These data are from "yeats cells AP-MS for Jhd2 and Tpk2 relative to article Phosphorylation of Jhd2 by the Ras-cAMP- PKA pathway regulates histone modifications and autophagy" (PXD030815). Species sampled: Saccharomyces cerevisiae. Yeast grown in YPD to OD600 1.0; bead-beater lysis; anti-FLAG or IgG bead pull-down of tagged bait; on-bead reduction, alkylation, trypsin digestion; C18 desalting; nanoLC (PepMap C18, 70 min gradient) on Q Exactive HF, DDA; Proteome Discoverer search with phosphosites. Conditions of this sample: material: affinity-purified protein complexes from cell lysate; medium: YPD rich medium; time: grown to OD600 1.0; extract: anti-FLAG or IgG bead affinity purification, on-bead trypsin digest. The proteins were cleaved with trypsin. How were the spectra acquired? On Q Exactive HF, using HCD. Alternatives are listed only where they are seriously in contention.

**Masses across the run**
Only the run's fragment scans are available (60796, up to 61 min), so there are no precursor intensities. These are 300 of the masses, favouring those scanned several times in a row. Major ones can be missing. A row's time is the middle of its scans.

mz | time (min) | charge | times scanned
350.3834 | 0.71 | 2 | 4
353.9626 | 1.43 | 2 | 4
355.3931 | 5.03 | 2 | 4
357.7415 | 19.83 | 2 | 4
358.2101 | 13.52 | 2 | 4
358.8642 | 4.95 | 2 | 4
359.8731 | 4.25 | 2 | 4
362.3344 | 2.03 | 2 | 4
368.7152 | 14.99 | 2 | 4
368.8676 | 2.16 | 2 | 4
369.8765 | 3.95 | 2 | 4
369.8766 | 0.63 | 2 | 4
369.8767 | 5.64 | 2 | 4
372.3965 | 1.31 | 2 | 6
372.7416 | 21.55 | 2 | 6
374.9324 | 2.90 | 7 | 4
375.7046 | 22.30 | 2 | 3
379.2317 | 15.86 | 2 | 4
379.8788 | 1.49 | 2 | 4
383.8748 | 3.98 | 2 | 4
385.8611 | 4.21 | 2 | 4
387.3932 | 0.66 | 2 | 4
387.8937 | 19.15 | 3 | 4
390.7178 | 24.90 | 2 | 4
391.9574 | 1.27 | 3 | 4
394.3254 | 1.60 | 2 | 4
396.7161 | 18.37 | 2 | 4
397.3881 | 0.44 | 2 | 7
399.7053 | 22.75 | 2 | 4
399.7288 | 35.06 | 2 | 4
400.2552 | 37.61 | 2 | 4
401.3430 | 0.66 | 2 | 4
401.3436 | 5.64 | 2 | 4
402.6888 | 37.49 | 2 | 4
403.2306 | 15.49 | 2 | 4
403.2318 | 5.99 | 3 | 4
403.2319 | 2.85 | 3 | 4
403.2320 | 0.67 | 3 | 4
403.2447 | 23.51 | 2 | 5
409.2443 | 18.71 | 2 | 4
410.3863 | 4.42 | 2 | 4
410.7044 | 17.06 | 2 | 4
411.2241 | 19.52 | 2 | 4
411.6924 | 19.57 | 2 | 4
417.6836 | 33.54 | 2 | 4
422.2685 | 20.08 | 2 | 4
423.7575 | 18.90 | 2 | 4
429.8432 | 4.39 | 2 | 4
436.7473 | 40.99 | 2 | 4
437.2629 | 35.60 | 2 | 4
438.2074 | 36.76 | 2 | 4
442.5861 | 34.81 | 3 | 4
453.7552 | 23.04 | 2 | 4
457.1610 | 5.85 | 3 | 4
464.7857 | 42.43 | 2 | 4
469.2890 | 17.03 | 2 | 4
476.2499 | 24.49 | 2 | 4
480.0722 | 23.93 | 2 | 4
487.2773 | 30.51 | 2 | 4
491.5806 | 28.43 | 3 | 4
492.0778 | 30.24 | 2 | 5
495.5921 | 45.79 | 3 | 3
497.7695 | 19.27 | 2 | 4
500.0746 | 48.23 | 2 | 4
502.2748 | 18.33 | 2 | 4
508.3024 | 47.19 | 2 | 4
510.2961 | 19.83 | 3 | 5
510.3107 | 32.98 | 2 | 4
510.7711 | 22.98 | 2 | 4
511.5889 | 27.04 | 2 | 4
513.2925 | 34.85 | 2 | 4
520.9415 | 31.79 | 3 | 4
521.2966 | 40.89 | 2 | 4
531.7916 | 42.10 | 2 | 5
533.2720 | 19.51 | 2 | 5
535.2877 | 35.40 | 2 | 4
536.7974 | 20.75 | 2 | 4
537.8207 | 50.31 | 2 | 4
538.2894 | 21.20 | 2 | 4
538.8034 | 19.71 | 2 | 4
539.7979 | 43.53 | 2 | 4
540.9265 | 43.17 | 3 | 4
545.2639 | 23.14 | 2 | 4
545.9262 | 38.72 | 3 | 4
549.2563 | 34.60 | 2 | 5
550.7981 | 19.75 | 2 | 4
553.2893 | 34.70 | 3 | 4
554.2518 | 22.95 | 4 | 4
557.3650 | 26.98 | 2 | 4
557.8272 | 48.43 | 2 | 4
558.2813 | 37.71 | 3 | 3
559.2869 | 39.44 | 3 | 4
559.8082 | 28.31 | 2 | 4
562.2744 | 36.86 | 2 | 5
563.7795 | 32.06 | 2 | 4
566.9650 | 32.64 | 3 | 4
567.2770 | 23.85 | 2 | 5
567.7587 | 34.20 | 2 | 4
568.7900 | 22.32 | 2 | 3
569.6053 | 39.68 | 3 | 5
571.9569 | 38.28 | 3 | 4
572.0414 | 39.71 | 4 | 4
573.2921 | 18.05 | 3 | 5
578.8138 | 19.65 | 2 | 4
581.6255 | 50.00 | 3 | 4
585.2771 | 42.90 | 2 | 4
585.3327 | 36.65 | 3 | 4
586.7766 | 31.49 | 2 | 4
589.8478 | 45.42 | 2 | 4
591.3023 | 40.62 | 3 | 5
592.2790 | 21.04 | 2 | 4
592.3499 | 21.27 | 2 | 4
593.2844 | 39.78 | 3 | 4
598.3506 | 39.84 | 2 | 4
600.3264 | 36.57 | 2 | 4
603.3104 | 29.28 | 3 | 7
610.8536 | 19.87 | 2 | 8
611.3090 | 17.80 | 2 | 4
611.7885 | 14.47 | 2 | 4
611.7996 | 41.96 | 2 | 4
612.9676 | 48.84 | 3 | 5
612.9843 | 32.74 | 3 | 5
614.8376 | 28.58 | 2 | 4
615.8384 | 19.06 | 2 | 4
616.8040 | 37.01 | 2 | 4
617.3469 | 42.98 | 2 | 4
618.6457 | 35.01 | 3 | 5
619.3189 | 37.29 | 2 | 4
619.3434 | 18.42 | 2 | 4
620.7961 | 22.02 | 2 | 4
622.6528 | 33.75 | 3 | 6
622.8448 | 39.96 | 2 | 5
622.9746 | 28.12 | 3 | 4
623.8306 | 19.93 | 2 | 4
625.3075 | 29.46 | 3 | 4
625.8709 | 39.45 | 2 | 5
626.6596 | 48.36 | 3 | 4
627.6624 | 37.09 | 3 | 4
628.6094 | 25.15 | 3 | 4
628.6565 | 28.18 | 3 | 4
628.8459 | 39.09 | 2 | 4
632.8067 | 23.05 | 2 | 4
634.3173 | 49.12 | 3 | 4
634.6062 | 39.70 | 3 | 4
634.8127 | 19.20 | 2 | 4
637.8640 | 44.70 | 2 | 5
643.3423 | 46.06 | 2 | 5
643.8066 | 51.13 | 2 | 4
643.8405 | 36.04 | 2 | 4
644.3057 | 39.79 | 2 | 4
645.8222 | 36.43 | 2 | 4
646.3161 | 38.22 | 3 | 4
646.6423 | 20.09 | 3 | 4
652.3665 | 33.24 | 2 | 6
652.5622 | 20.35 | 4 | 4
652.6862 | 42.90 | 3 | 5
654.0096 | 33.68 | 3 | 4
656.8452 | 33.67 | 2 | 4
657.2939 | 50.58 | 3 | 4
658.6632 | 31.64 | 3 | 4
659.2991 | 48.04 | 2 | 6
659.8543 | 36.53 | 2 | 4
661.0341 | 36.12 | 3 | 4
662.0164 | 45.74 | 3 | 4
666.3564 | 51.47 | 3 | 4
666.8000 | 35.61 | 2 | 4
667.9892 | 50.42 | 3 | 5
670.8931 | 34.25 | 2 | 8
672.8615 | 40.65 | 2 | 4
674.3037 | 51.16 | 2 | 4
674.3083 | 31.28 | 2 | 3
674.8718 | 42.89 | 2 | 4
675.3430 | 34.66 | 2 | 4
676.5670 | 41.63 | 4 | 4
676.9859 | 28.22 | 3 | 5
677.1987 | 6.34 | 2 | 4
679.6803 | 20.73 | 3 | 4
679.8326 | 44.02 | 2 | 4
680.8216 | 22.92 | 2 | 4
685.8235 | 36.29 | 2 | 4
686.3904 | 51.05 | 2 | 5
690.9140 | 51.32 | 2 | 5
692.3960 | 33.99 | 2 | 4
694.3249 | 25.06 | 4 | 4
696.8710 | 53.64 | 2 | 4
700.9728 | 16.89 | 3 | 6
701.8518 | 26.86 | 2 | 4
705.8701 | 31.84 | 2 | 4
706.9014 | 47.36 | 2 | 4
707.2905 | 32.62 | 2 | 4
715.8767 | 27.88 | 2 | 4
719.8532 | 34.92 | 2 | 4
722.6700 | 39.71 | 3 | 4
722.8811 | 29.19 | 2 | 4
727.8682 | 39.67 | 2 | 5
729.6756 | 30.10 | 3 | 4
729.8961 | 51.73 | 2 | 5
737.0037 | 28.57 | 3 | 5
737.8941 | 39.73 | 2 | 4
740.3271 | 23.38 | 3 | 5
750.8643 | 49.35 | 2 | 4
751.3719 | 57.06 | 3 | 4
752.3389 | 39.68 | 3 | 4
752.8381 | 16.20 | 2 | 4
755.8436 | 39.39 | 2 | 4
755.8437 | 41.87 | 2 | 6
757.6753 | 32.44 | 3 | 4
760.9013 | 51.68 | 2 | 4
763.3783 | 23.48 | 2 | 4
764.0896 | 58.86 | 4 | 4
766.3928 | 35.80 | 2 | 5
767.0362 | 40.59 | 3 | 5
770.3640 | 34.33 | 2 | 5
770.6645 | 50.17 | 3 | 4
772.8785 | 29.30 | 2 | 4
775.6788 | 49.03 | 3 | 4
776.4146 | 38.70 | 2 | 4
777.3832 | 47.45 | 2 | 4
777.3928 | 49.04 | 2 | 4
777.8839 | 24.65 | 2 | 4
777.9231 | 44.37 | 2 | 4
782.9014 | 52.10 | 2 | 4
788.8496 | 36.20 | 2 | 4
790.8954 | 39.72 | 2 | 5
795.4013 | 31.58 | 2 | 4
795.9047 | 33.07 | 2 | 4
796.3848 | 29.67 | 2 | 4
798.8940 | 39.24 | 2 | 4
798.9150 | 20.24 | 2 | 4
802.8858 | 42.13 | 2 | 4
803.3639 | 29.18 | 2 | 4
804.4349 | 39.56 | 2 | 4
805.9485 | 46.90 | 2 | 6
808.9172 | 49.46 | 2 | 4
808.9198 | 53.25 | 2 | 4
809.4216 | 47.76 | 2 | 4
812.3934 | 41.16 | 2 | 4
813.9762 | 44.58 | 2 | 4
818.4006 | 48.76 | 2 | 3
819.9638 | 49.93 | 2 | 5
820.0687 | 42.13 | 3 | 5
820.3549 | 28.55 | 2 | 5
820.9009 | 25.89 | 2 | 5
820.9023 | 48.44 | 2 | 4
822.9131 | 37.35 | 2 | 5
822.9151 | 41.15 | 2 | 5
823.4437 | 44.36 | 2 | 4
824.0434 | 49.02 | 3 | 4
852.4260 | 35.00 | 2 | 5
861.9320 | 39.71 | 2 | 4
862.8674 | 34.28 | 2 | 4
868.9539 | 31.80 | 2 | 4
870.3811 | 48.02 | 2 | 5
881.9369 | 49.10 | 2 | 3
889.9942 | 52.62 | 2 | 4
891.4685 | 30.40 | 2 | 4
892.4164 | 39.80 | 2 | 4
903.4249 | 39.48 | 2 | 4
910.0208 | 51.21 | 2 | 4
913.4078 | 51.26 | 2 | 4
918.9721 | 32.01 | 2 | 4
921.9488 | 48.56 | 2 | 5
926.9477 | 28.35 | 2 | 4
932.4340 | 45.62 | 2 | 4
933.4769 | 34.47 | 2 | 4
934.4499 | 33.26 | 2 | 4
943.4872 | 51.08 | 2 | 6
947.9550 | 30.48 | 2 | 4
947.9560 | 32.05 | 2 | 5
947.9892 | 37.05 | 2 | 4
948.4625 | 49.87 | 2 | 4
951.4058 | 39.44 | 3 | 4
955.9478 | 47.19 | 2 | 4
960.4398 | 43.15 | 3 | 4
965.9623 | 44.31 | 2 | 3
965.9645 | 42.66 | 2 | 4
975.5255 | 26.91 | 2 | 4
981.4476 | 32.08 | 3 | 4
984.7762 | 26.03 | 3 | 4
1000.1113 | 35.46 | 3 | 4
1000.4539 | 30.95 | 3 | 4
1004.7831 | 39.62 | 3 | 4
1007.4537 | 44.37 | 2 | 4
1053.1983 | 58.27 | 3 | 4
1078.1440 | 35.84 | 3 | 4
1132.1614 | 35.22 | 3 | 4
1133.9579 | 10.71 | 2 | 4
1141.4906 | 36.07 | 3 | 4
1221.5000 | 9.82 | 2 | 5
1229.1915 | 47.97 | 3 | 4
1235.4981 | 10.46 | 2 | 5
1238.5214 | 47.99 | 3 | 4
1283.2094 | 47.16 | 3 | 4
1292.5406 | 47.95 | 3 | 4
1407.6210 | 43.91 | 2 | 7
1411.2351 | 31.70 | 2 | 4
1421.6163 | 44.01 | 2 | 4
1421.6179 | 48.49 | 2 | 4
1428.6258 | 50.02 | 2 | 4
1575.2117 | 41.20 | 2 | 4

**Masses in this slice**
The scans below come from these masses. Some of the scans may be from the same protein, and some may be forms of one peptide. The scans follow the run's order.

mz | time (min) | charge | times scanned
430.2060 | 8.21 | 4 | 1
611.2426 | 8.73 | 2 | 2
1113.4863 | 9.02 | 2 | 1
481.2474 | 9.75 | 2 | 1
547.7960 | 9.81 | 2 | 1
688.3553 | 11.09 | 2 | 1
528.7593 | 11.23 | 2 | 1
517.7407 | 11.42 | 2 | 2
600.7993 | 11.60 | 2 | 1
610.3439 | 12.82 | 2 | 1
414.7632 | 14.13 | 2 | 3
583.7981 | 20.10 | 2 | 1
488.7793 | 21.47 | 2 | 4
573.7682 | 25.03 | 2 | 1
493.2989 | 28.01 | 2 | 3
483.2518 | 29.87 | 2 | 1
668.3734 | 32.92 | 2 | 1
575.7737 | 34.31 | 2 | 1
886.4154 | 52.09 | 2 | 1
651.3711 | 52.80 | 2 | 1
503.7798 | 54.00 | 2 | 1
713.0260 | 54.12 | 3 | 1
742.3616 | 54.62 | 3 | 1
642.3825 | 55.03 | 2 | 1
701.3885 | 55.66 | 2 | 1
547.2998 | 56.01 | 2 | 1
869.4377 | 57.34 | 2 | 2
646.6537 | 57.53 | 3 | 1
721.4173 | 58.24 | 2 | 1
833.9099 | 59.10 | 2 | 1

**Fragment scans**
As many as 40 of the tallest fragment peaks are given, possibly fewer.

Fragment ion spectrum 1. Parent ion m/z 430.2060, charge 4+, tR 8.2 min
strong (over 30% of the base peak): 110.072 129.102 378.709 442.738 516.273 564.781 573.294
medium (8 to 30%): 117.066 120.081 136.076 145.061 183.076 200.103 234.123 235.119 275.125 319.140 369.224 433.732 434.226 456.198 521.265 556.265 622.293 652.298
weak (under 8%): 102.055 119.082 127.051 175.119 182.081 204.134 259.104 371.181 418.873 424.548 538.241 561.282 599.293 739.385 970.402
Putative peptide: AQSKPHVGDENVHHY - probable, 90%
From: Co-chaperone protein SBA1 (SBA1, P28707)
Peak annotations:
y(1) 182.081
y(2) 319.140
y(3) 456.198
y(8) 970.402
y(11)++ 652.298
b(2) 200.103
b(2)-NH3 183.076
imm(E) 102.055
imm(H) 110.072
imm(Y) 136.076

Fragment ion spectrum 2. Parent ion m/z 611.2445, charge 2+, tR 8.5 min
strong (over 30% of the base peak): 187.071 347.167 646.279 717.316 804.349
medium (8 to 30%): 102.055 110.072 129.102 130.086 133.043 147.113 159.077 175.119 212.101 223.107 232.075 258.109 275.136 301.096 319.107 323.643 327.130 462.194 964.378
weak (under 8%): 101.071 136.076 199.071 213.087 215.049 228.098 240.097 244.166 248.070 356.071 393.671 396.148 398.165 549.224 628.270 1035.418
Putative peptide: DAAC[Carbamidomethyl]SAPSN[Deamidated]GDR - secure, 99%
From: Delta-aminolevulinic acid dehydratase (HEM2, P05373)
Peak annotations:
y(1) 175.119
y(3) 347.167
y(4) 462.194
y(5) 549.224
y(6) 646.279
y(6)++ 323.643
y(7) 717.316
y(8) 804.349
y(9) 964.378
y(10) 1035.418
b(2) 187.071
b(3) 258.109
y(6)-H2O 628.270
y(8)-H2O++ 393.671
b(3)-H2O 240.097
a(2) 159.077
int AC[Carbamidomethyl] 232.075
int C[Carbamidomethyl]S 248.070
int AC[Carbamidomethyl]S-H2O 301.096
int AC[Carbamidomethyl]S 319.107
imm(C(cam)) 133.043

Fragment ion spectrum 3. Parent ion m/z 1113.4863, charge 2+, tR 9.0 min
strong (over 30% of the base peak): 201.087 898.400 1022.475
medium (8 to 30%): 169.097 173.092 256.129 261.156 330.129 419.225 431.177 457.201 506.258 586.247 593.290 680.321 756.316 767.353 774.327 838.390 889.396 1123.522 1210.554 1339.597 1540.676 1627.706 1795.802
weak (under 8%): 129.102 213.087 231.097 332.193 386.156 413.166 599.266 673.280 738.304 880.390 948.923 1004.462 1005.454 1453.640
Putative peptide: AEETPASSNESTPSASSSSSANK - secure, 99%
From: Suppressor protein SRP40 (SRP40, P32583)
Peak annotations:
y(2) 261.156
y(3) 332.193
y(4) 419.225
y(5) 506.258
y(6) 593.290
y(7) 680.321
y(8) 767.353
y(9) 838.390
y(11) 1022.475
y(12) 1123.522
y(13) 1210.554
y(14) 1339.597
y(15) 1453.640
y(16) 1540.676
y(17) 1627.706
y(19) 1795.802
y(19)++ 898.400
y(20)++ 948.923
b(2) 201.087
b(3) 330.129
b(4) 431.177
b(6) 599.266
y(1)-H2O 129.102
y(11)-H2O 1004.462
y(11)-NH3 1005.454
y(19)-H2O++ 889.396
b(4)-H2O 413.166
a(2) 173.092
int PA 169.097
int ET-H2O 213.087
int ET 231.097
int PAS 256.129
int PASSN 457.201
int PASSNE 586.247

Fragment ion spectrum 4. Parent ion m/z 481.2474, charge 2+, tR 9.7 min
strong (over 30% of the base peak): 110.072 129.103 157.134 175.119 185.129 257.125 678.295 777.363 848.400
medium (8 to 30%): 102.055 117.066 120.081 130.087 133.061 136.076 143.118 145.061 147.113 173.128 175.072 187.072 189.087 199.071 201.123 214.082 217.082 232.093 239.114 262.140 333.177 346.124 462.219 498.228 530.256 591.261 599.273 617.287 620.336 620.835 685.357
Putative peptide: LAVSEEADK - secure, 99%
From: T-complex protein 1 subunit epsilon (CCT5, P40413)
Peak annotations:
y(1) 147.113
y(2) 262.140
y(3) 333.177
y(4) 462.219
y(5) 591.261
y(6) 678.295
y(7) 777.363
y(8) 848.400
b(2) 185.129
y(1)-H2O 129.103
y(1)-NH3 130.087
a(2) 157.134
int AD 187.072
int SE-CO 189.087
int SE-H2O 199.071
int SE 217.082
int SEE 346.124
imm(E) 102.055

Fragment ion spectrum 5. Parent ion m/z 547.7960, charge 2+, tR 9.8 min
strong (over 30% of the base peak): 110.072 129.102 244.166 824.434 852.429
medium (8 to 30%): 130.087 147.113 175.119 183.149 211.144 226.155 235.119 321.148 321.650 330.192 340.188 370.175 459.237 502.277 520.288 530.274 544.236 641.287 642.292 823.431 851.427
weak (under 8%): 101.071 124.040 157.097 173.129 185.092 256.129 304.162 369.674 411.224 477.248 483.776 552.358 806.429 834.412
Putative peptide: EREEPPLPK - secure, 99%
From: RNA annealing protein YRA2 (YRA2, P36036)
Peak annotations:
y(1) 147.113
y(2) 244.166
b(4) 544.236
b(5) 641.287
b(5)++ 321.148
b(6)++ 369.674
b(7) 851.427
y(1)-H2O 129.102
y(1)-NH3 130.087
y(2)-H2O 226.155
a(7) 823.431

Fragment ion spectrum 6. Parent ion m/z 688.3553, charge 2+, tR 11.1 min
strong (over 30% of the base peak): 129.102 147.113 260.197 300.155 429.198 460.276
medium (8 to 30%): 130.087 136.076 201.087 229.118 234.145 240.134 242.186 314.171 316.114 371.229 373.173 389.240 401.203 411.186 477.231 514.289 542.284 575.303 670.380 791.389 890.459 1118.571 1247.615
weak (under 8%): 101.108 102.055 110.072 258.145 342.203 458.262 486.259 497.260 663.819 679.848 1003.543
Putative peptide: KEDIVSNINESK - secure, 99%
From: RNA polymerase II transcriptional coactivator SUB1 (SUB1, P54000)
Peak annotations:
y(1) 147.113
y(2) 234.145
y(4) 477.231
y(7) 791.389
y(8) 890.459
y(9) 1003.543
y(10) 1118.571
y(11) 1247.615
b(2) 258.145
b(3) 373.173
b(4) 486.259
y(1)-H2O 129.102
y(1)-NH3 130.087
b(2)-H2O 240.134
a(1) 101.108
a(4) 458.262
prec-NH3++ 679.848
imm(E) 102.055

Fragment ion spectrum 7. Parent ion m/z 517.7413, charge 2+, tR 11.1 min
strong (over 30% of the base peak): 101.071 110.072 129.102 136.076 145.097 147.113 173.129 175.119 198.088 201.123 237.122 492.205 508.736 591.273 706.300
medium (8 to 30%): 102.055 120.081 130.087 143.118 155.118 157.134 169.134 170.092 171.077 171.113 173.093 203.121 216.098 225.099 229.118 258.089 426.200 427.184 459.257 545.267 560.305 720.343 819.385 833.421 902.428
Putative peptide: QSLDVS[Formyl]SDR - uncertain, 45%; alternatively QSLDVSS[Formyl]DR - uncertain, 45%
From: Large ribosomal subunit protein uL24A (RPL26A, P05743) (or a close relative)
Peak annotations (best match):
y(1) 175.119
y(4) 492.205
y(5) 591.273
y(6) 706.300
y(7) 819.385
b(2) 216.098
b(2)-H2O 198.088
b(4)-H2O 426.200
b(4)-NH3 427.184
a(1) 101.071
prec-H2O++ 508.736

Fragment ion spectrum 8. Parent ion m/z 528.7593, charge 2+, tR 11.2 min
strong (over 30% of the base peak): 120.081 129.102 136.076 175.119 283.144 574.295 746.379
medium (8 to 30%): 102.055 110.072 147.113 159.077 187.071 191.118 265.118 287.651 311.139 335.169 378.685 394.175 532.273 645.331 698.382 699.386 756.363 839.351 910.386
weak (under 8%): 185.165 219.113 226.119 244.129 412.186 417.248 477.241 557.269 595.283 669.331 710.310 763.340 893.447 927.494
Putative peptide: YFTAPSSQR - secure, 99%
From: Large ribosomal subunit protein uL24A (RPL26A, P05743)
Peak annotations:
y(1) 175.119
y(4) 477.241
y(5) 574.295
y(5)++ 287.651
y(6) 645.331
y(7) 746.379
y(8) 893.447
b(2) 311.139
b(3) 412.186
y(5)-NH3 557.269
b(3)-H2O 394.175
a(2) 283.144
imm(F) 120.081
imm(Y) 136.076

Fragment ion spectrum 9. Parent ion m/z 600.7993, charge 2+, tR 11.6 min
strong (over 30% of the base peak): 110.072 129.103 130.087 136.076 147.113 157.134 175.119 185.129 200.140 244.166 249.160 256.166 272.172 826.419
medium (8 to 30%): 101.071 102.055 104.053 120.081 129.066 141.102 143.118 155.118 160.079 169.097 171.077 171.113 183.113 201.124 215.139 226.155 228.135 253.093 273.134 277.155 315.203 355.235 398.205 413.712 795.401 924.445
Putative peptide: YLEHDIDAPK - secure, 99%
From: Asparagine synthetase [glutamine-hydrolyzing] 2 (ASN2, P49090)
Peak annotations:
y(1) 147.113
y(2) 244.166
y(3) 315.203
y(7) 795.401
y(7)++ 398.205
y(8) 924.445
b(2) 277.155
y(1)-H2O 129.103
y(1)-NH3 130.087
y(2)-H2O 226.155
a(2) 249.160
imm(E) 102.055
imm(H) 110.072
imm(Y) 136.076

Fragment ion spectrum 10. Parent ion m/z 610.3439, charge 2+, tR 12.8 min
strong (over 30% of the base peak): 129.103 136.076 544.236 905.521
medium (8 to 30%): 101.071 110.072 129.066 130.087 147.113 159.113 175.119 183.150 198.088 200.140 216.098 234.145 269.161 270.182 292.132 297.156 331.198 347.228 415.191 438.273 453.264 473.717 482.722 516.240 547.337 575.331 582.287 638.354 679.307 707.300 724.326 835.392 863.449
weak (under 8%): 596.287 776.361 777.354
Putative peptide: GASVPINLHPSK - secure, 99%
From: Large ribosomal subunit protein uL24A (RPL26A, P05743) (or a close relative)
Peak annotations:
y(1) 147.113
y(2) 234.145
y(3) 331.198
y(8) 905.521
y(8)++ 453.264
b(2) 129.066
b(3) 216.098
y(1)-H2O 129.103
y(1)-NH3 130.087
b(3)-H2O 198.088
b(4)-H2O 297.156
a(2) 101.071
int PINL 438.273
int PINLH 575.331
imm(H) 110.072

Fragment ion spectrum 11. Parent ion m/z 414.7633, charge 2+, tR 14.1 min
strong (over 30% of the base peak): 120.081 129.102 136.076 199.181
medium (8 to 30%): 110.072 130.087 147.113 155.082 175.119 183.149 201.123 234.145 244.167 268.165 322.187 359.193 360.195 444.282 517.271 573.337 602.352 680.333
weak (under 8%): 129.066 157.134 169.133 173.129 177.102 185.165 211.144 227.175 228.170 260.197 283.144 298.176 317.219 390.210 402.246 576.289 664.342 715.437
Putative peptide: LLSAPLSK - secure, 99%
From: Large ribosomal subunit protein uL24A (RPL26A, P05743) (or a close relative)
Peak annotations:
y(1) 147.113
y(2) 234.145
y(4) 444.282
y(6) 602.352
y(7) 715.437
b(2) 227.175
y(1)-H2O 129.102
y(1)-NH3 130.087
a(2) 199.181
int PLS 298.176

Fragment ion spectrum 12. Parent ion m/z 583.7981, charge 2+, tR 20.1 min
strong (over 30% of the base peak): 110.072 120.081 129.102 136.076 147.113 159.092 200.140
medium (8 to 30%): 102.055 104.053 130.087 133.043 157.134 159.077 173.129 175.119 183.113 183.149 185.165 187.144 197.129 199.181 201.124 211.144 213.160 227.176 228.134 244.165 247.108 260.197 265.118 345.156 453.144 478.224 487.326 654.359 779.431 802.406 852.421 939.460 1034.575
Putative peptide: NLC[Carbamidomethyl]YEVQIK - secure, 99%
From: Pleiotropic ABC efflux transporter of multiple drugs (PDR5, P33302)
Peak annotations:
y(1) 147.113
y(2) 260.197
y(4) 487.326
y(4)++ 244.165
y(6) 779.431
y(7) 939.460
b(2) 228.134
y(1)-H2O 129.102
y(1)-NH3 130.087
a(2) 200.140
int C[Carbamidomethyl]YE 453.144
imm(E) 102.055
imm(C(cam)) 133.043
imm(Y) 136.076

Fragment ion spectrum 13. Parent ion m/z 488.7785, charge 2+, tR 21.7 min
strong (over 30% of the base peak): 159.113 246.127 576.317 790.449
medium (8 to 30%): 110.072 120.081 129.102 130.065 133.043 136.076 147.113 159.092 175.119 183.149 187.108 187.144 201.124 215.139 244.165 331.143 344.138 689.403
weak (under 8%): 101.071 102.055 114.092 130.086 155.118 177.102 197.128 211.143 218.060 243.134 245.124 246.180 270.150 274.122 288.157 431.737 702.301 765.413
Putative peptide: SVTLGC[Carbamidomethyl]LVK - secure, 99%
Peak annotations:
y(1) 147.113
y(2) 246.180
y(5) 576.317
y(6) 689.403
y(7) 790.449
b(2) 187.108
b(3) 288.157
y(1)-H2O 129.102
y(1)-NH3 130.086
a(2) 159.113
int TL-CO 187.144
int TL-H2O 197.128
int VT 201.124
int TL 215.139
int GC[Carbamidomethyl] 218.060
int C[Carbamidomethyl]L-CO 246.127
int C[Carbamidomethyl]L 274.122
int LGC[Carbamidomethyl] 331.143
imm(C(cam)) 133.043

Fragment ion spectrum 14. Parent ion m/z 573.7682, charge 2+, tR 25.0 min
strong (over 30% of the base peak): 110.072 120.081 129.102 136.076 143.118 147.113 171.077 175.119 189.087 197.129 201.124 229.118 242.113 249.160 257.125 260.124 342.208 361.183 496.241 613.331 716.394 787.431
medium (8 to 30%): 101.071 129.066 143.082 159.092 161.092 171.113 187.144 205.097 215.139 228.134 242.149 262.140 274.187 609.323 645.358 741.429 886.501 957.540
Putative peptide: ESSSFISFDK - probable, 90%
From: V0 assembly protein 1 (VOA1, P53262)
Peak annotations:
y(1) 147.113
y(2) 262.140
y(4) 496.241
y(5) 609.323
y(1)-H2O 129.102
a(2) 189.087
imm(F) 120.081

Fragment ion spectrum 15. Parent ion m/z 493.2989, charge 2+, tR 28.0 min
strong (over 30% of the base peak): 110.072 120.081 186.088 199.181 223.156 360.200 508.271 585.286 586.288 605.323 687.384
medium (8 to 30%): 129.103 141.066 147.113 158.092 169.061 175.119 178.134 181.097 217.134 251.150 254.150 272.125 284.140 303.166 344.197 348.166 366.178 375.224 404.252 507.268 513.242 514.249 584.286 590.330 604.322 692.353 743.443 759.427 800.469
Putative peptide: LIN[Deamidated]GVILDK - outside chance, 35%
From: T-complex protein 1 subunit epsilon (CCT5, P40413), if the peptide is right
Peak annotations:
y(1) 147.113
y(3) 375.224
y(7) 759.427
y(1)-H2O 129.103
a(2) 199.181

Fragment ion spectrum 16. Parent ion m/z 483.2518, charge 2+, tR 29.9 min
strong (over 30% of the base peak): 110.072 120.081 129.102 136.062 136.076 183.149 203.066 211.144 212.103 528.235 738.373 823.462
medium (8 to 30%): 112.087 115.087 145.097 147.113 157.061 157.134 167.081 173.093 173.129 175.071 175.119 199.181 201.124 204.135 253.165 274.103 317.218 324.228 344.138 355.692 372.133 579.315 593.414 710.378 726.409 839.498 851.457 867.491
Putative peptide: SDAIFDLGK - secure, 99%
From: RNA polymerase II transcriptional coactivator SUB1 (SUB1, P54000)
Peak annotations:
y(1) 147.113
y(2) 204.135
y(3) 317.218
y(5) 579.315
b(2) 203.066
b(3) 274.103
y(1)-H2O 129.102
a(2) 175.071
imm(F) 120.081

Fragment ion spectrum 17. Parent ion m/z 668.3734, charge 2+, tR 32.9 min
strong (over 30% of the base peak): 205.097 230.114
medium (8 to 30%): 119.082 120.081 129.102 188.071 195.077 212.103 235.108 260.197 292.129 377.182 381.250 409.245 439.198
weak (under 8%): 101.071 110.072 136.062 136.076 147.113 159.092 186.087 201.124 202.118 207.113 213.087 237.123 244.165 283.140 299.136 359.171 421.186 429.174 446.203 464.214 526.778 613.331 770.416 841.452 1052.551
Putative peptide: IGLPNAPDLQAAR - favoured, 70%
From: Asparagine synthetase [glutamine-hydrolyzing] 2 (ASN2, P49090) (or a close relative), if the peptide is right
Peak annotations:
y(7) 770.416
y(8) 841.452
y(10) 1052.551
y(10)++ 526.778
b(4) 381.250
imm(Q) 101.071

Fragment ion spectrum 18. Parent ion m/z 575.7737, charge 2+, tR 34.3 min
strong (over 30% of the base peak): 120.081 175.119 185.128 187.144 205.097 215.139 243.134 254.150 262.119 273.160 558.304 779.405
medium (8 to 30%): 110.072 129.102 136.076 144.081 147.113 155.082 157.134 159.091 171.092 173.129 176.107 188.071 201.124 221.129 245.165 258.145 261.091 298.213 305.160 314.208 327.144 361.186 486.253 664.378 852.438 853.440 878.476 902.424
Putative peptide: FTPDWLDEK - uncertain, 45%
From: Asparagine synthetase [glutamine-hydrolyzing] 2 (ASN2, P49090) (or a close relative), if the peptide is right
Peak annotations:
y(1) 147.113
y(7) 902.424
y(1)-H2O 129.102
y(2)-H2O 258.145
y(4)-H2O 486.253
a(2) 221.129
imm(F) 120.081
imm(W) 159.091

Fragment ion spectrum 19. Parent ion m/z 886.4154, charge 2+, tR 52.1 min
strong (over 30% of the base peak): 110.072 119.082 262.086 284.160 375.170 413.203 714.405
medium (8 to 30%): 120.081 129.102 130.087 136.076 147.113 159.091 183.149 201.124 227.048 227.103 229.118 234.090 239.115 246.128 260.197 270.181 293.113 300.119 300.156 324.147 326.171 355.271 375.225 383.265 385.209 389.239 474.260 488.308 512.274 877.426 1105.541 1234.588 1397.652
Putative peptide: TC[Carbamidomethyl]IYEFEDPEVLEK - probable, 90%
From: RNA annealing protein YRA2 (YRA2, P36036)
Peak annotations:
y(1) 147.113
y(3) 389.239
y(4) 488.308
y(6) 714.405
y(9) 1105.541
y(10) 1234.588
y(11) 1397.652
b(2) 262.086
b(3) 375.170
y(1)-H2O 129.102
y(1)-NH3 130.087
a(2) 234.090
int EV-CO 201.124
int PE 227.103
int EV 229.118
int YE 293.113
int PEV 326.171
imm(F) 120.081
imm(Y) 136.076

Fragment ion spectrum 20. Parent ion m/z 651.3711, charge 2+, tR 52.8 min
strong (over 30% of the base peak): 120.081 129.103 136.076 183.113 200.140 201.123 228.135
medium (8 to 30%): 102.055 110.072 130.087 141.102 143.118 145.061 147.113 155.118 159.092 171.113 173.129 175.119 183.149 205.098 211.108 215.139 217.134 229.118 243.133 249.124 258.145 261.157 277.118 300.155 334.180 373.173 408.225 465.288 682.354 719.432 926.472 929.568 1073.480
Putative peptide: SGLDPIGTLSTLK - probable, 85%
From: T-complex protein 1 subunit epsilon (CCT5, P40413)
Peak annotations:
y(1) 147.113
y(7) 719.432
y(9) 929.568
y(9)++ 465.288
b(2) 145.061
b(3) 258.145
b(4) 373.173
y(1)-H2O 129.103
y(1)-NH3 130.087

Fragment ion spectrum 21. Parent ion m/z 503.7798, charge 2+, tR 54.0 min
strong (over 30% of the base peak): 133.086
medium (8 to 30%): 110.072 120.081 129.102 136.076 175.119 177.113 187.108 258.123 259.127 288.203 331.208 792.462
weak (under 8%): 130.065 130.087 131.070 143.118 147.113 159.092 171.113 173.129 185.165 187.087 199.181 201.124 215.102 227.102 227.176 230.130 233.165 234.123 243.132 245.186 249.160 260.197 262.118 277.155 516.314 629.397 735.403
Putative peptide: DVYLLDLR - secure, 99%
From: Probable alcohol acetyltransferase (IMO32, P53219)
Peak annotations:
y(1) 175.119
y(2) 288.203
y(4) 516.314
y(5) 629.397
y(6) 792.462
b(2) 215.102
a(2) 187.108
imm(Y) 136.076

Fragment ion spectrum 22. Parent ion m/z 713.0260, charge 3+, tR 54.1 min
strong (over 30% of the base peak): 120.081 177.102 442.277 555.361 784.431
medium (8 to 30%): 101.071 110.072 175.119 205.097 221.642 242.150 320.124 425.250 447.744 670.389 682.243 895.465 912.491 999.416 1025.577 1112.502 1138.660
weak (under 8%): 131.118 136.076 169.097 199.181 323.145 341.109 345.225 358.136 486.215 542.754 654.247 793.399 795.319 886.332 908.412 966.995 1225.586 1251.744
Putative peptide: GFDDEANHLLLQNDLPAVR - secure, 99%
From: T-complex protein 1 subunit epsilon (CCT5, P40413)
Peak annotations:
y(1) 175.119
y(3) 345.225
y(4) 442.277
y(4)++ 221.642
y(5) 555.361
y(6) 670.389
y(7) 784.431
y(8) 912.491
y(9) 1025.577
y(10) 1138.660
y(11) 1251.744
y(17)++ 966.995
b(2) 205.097
b(3) 320.124
b(8) 886.332
b(9) 999.416
b(10) 1112.502
b(11) 1225.586
y(4)-NH3 425.250
y(8)-NH3 895.465
y(8)-H2O++ 447.744
a(2) 177.102
int PA 169.097
int LQ 242.150
int ANH 323.145
int QND 358.136
imm(Q) 101.071
imm(H) 110.072
imm(F) 120.081

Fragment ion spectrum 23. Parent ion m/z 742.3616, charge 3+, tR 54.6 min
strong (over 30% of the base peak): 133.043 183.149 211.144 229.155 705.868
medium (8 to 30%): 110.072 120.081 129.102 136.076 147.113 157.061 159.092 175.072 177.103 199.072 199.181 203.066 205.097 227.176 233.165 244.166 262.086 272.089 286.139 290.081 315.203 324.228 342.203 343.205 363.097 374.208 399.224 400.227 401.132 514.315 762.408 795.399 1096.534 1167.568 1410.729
Relative to scan 9, the neutral mass is about 1024.48 Da heavier. Recurring here: scan 9's y(1), y(2), y(3) and y(7).
Putative peptide: SDC[Carbamidomethyl]EPIIPLYLEHDIDAPK - probable, 90%
From: Asparagine synthetase [glutamine-hydrolyzing] 2 (ASN2, P49090)
Peak annotations:
y(1) 147.113
y(2) 244.166
y(3) 315.203
y(7) 795.399
y(12) 1410.729
y(12)++ 705.868
y(13)++ 762.408
b(2) 203.066
b(3) 363.097
y(1)-H2O 129.102
a(2) 175.072
int PII 324.228
int PLY 374.208
imm(H) 110.072
imm(C(cam)) 133.043
imm(Y) 136.076

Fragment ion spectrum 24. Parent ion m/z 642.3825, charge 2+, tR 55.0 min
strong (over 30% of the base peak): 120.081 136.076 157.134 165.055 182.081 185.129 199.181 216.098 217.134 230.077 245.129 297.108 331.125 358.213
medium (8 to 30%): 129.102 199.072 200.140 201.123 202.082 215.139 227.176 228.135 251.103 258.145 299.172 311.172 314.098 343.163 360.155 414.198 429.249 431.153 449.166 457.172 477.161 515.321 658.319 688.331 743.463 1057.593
Putative peptide: LLDQALELIQK - uncertain, 50%
From: T-complex protein 1 subunit epsilon (CCT5, P40413), if the peptide is right
Peak annotations:
y(6) 743.463
y(9) 1057.593
b(2) 227.176
y(1)-H2O 129.102
y(2)-NH3 258.145
a(2) 199.181

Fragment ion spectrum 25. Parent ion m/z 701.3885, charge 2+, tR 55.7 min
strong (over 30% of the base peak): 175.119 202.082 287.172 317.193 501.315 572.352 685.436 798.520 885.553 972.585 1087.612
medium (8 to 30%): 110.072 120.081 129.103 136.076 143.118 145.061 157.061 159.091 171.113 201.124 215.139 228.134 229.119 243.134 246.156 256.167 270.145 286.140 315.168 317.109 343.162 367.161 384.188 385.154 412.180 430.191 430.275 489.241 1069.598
Putative peptide: SGGLDSSLIAAIAAR - secure, 99%
From: Asparagine synthetase [glutamine-hydrolyzing] 2 (ASN2, P49090)
Peak annotations:
y(1) 175.119
y(2) 246.156
y(3) 317.193
y(4) 430.275
y(5) 501.315
y(6) 572.352
y(7) 685.436
y(8) 798.520
y(9) 885.553
y(10) 972.585
y(11) 1087.612
b(2) 145.061
b(3) 202.082
b(4) 315.168
b(5) 430.191
y(11)-H2O 1069.598
b(5)-H2O 412.180
a(4) 287.172
int GL-CO 143.118
int GL 171.113
int SL 201.124
int GGL 228.134
int LD 229.119
int IAA 256.167
int GLD 286.140
int GGLD 343.162

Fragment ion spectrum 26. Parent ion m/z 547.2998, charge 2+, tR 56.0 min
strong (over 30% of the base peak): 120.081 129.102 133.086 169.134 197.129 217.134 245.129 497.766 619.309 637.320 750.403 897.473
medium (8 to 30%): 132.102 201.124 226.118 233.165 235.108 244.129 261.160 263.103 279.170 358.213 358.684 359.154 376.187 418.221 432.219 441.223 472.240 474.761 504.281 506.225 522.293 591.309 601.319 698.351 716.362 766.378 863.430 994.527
Putative peptide: VPFLDKDFL - secure, 99%
From: Asparagine synthetase [glutamine-hydrolyzing] 2 (ASN2, P49090)
Peak annotations:
y(1) 132.102
y(2) 279.170
y(4) 522.293
y(5) 637.320
y(6) 750.403
y(7) 897.473
y(8) 994.527
y(8)++ 497.766
b(2) 197.129
y(2)-H2O 261.160
y(3)-H2O 376.187
y(4)-H2O 504.281
y(5)-H2O 619.309
a(2) 169.134
int PF-CO 217.134
int DF-CO 235.108
int DK 244.129
int PF 245.129
int DF 263.103
int PFL 358.213
int DKD 359.154
int LDKD 472.240
int DKDF 506.225
int PFLDKD 716.362
imm(F) 120.081

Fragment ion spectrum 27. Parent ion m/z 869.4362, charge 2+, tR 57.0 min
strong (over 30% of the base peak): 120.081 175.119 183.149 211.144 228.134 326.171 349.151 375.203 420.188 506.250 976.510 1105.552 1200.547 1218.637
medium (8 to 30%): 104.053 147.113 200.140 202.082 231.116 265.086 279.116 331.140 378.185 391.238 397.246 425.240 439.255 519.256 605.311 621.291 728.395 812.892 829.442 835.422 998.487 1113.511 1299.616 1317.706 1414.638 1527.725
Putative peptide: IPLDVSDYTLDDMIK - secure, 99%
From: RNA annealing protein YRA2 (YRA2, P36036)
Peak annotations:
y(1) 147.113
y(3) 391.238
y(5) 621.291
y(7) 835.422
y(8) 998.487
y(9) 1113.511
y(10) 1200.547
y(11) 1299.616
y(12) 1414.638
y(13) 1527.725
y(14)++ 812.892
b(2) 211.144
b(4) 439.255
a(2) 183.149
int PLD 326.171
int PLDV 425.240
imm(M) 104.053

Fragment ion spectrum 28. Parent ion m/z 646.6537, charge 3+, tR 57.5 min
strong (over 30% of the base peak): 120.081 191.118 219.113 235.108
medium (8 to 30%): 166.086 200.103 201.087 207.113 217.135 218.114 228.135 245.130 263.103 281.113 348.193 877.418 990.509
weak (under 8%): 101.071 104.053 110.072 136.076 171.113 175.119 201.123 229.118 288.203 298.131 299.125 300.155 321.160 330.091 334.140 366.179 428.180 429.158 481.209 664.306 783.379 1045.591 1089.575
Putative peptide: FAEMAVEAVINVMDKDR - probable, 90%
From: T-complex protein 1 subunit epsilon (CCT5, P40413)
Peak annotations:
y(1) 175.119
y(5) 664.306
y(7) 877.418
y(8) 990.509
y(9) 1089.575
b(2) 219.113
a(2) 191.118
int AV 171.113
int AE 201.087
int VE-CO 201.123
int IN 228.135
int VE 229.118
int AVE 300.155
imm(M) 104.053
imm(F) 120.081

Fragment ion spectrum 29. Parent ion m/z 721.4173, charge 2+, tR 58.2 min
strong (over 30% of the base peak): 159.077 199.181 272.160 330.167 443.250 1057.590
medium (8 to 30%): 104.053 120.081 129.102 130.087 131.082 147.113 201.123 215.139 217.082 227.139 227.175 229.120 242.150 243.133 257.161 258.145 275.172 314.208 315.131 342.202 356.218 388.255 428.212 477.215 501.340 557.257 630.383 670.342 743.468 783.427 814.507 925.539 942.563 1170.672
Putative peptide: SALLDQALELIQK - secure, 99%
From: T-complex protein 1 subunit epsilon (CCT5, P40413)
Peak annotations:
y(1) 147.113
y(2) 275.172
y(3) 388.255
y(4) 501.340
y(5) 630.383
y(6) 743.468
y(7) 814.507
y(8) 942.563
y(9) 1057.590
y(10) 1170.672
b(2) 159.077
b(3) 272.160
y(1)-H2O 129.102
y(1)-NH3 130.087
y(2)-H2O 257.161
y(2)-NH3 258.145
y(8)-NH3 925.539
a(2) 131.082
int LL-CO 199.181
int LD-CO 201.123
int LE-CO 215.139
int LL 227.175
int LD 229.120
int IQ 242.150
int LE 243.133
int DQA 315.131
int LLD 342.202
int LEL 356.218
int LDQA 428.212

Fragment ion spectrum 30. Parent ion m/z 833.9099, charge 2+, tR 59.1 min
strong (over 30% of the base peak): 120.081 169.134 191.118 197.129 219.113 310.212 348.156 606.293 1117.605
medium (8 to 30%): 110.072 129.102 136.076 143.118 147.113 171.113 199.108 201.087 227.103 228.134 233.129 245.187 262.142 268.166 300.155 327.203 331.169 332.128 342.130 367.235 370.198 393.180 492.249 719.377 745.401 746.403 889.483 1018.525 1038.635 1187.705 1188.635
Relative to scan 28, the neutral mass is about 271.13 Da lighter. Recurring here: that scan's b(2). Moved by the same mass: scan 28's y(5) to 393.180 (y(3) here), y(7) to 606.293 (y(5) here), y(8) to 719.377 (y(6) here).
Putative peptide: FAEMAVEAVINVMDK - secure, 99%
From: T-complex protein 1 subunit epsilon (CCT5, P40413)
Peak annotations:
y(1) 147.113
y(2) 262.142
y(3) 393.180
y(4) 492.249
y(5) 606.293
y(6) 719.377
y(8) 889.483
y(9) 1018.525
y(11) 1188.635
b(2) 219.113
b(3) 348.156
y(1)-H2O 129.102
a(2) 191.118
int AV-CO 143.118
int AV 171.113
int AE 201.087
int IN 228.134
int AVE 300.155
int VIN 327.203
int AEM 332.128
imm(F) 120.081

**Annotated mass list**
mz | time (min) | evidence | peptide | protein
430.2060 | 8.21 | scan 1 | AQSKPHVGDENVHHY | SBA1
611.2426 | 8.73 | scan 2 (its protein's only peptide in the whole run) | DAAC[Carbamidomethyl]SAPSN[Deamidated]GDR | HEM2 (rests on one peptide)
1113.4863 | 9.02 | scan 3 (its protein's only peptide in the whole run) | AEETPASSNESTPSASSSSSANK | SRP40 (rests on one peptide)
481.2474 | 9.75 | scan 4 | LAVSEEADK | CCT5
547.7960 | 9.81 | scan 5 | EREEPPLPK | YRA2
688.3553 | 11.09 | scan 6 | KEDIVSNINESK | SUB1
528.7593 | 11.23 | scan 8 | YFTAPSSQR | RPL26A
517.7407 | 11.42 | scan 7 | QSLDVS[Formyl]SDR (site uncertain) | RPL26A (or a close relative)
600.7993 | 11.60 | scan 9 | YLEHDIDAPK | ASN2
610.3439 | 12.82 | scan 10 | GASVPINLHPSK | RPL26A (or a close relative)
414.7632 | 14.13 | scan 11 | LLSAPLSK | RPL26A (or a close relative)
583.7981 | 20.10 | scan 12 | NLC[Carbamidomethyl]YEVQIK | PDR5
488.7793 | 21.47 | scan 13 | SVTLGC[Carbamidomethyl]LVK | -
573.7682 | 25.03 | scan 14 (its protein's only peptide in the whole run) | ESSSFISFDK | VOA1 (rests on one peptide)
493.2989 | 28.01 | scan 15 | LIN[Deamidated]GVILDK (only a guess) | CCT5, if the peptide is right
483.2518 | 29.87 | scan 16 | SDAIFDLGK | SUB1
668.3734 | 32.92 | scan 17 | IGLPNAPDLQAAR (uncertain) | ASN2 (or a close relative), if the peptide is right
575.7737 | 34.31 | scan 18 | FTPDWLDEK (only a guess) | ASN2 (or a close relative), if the peptide is right
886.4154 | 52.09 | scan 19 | TC[Carbamidomethyl]IYEFEDPEVLEK | YRA2
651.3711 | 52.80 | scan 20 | SGLDPIGTLSTLK | CCT5
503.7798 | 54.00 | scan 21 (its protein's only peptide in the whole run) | DVYLLDLR | IMO32 (rests on one peptide)
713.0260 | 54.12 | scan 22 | GFDDEANHLLLQNDLPAVR | CCT5
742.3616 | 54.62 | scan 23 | SDC[Carbamidomethyl]EPIIPLYLEHDIDAPK | ASN2
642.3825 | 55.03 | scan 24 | LLDQALELIQK (uncertain) | CCT5, if the peptide is right
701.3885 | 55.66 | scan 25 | SGGLDSSLIAAIAAR | ASN2
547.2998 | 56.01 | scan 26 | VPFLDKDFL | ASN2
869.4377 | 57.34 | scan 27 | IPLDVSDYTLDDMIK | YRA2
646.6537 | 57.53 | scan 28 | FAEMAVEAVINVMDKDR | CCT5
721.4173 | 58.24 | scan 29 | SALLDQALELIQK | CCT5
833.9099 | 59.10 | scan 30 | FAEMAVEAVINVMDK | CCT5

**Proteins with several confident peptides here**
- Scans 4, 20, 22, 28, 29 and 30: 6 peptides of T-complex protein 1 subunit epsilon (CCT5, P40413). These scans cover residues 127-139, 200-216, 326-344, 452-460 and 487-499 of its 562 residues. Scans 15 and 24 may belong here too.
- Scans 5, 19 and 27: 3 peptides of RNA annealing protein YRA2 (YRA2, P36036). These scans cover residues 56-64, 71-85 and 103-116 of its 203 residues.
- Scans 6 and 16: 2 peptides of RNA polymerase II transcriptional coactivator SUB1 (SUB1, P54000). These scans cover residues 37-45 and 253-264 of its 292 residues.
- Scans 7, 8, 10 and 11: 4 peptides of Large ribosomal subunit protein uL24A (RPL26A, P05743). These scans cover residues 4-12, 19-27, 30-37 and 92-103 of its 127 residues. 3 of the peptides could also come from a close relative.
- Scans 9, 23, 25 and 26: 4 peptides of Asparagine synthetase [glutamine-hydrolyzing] 2 (ASN2, P49090). These scans cover residues 96-114, 235-249 and 420-428 of its 572 residues. Scans 17 and 18 may belong here too.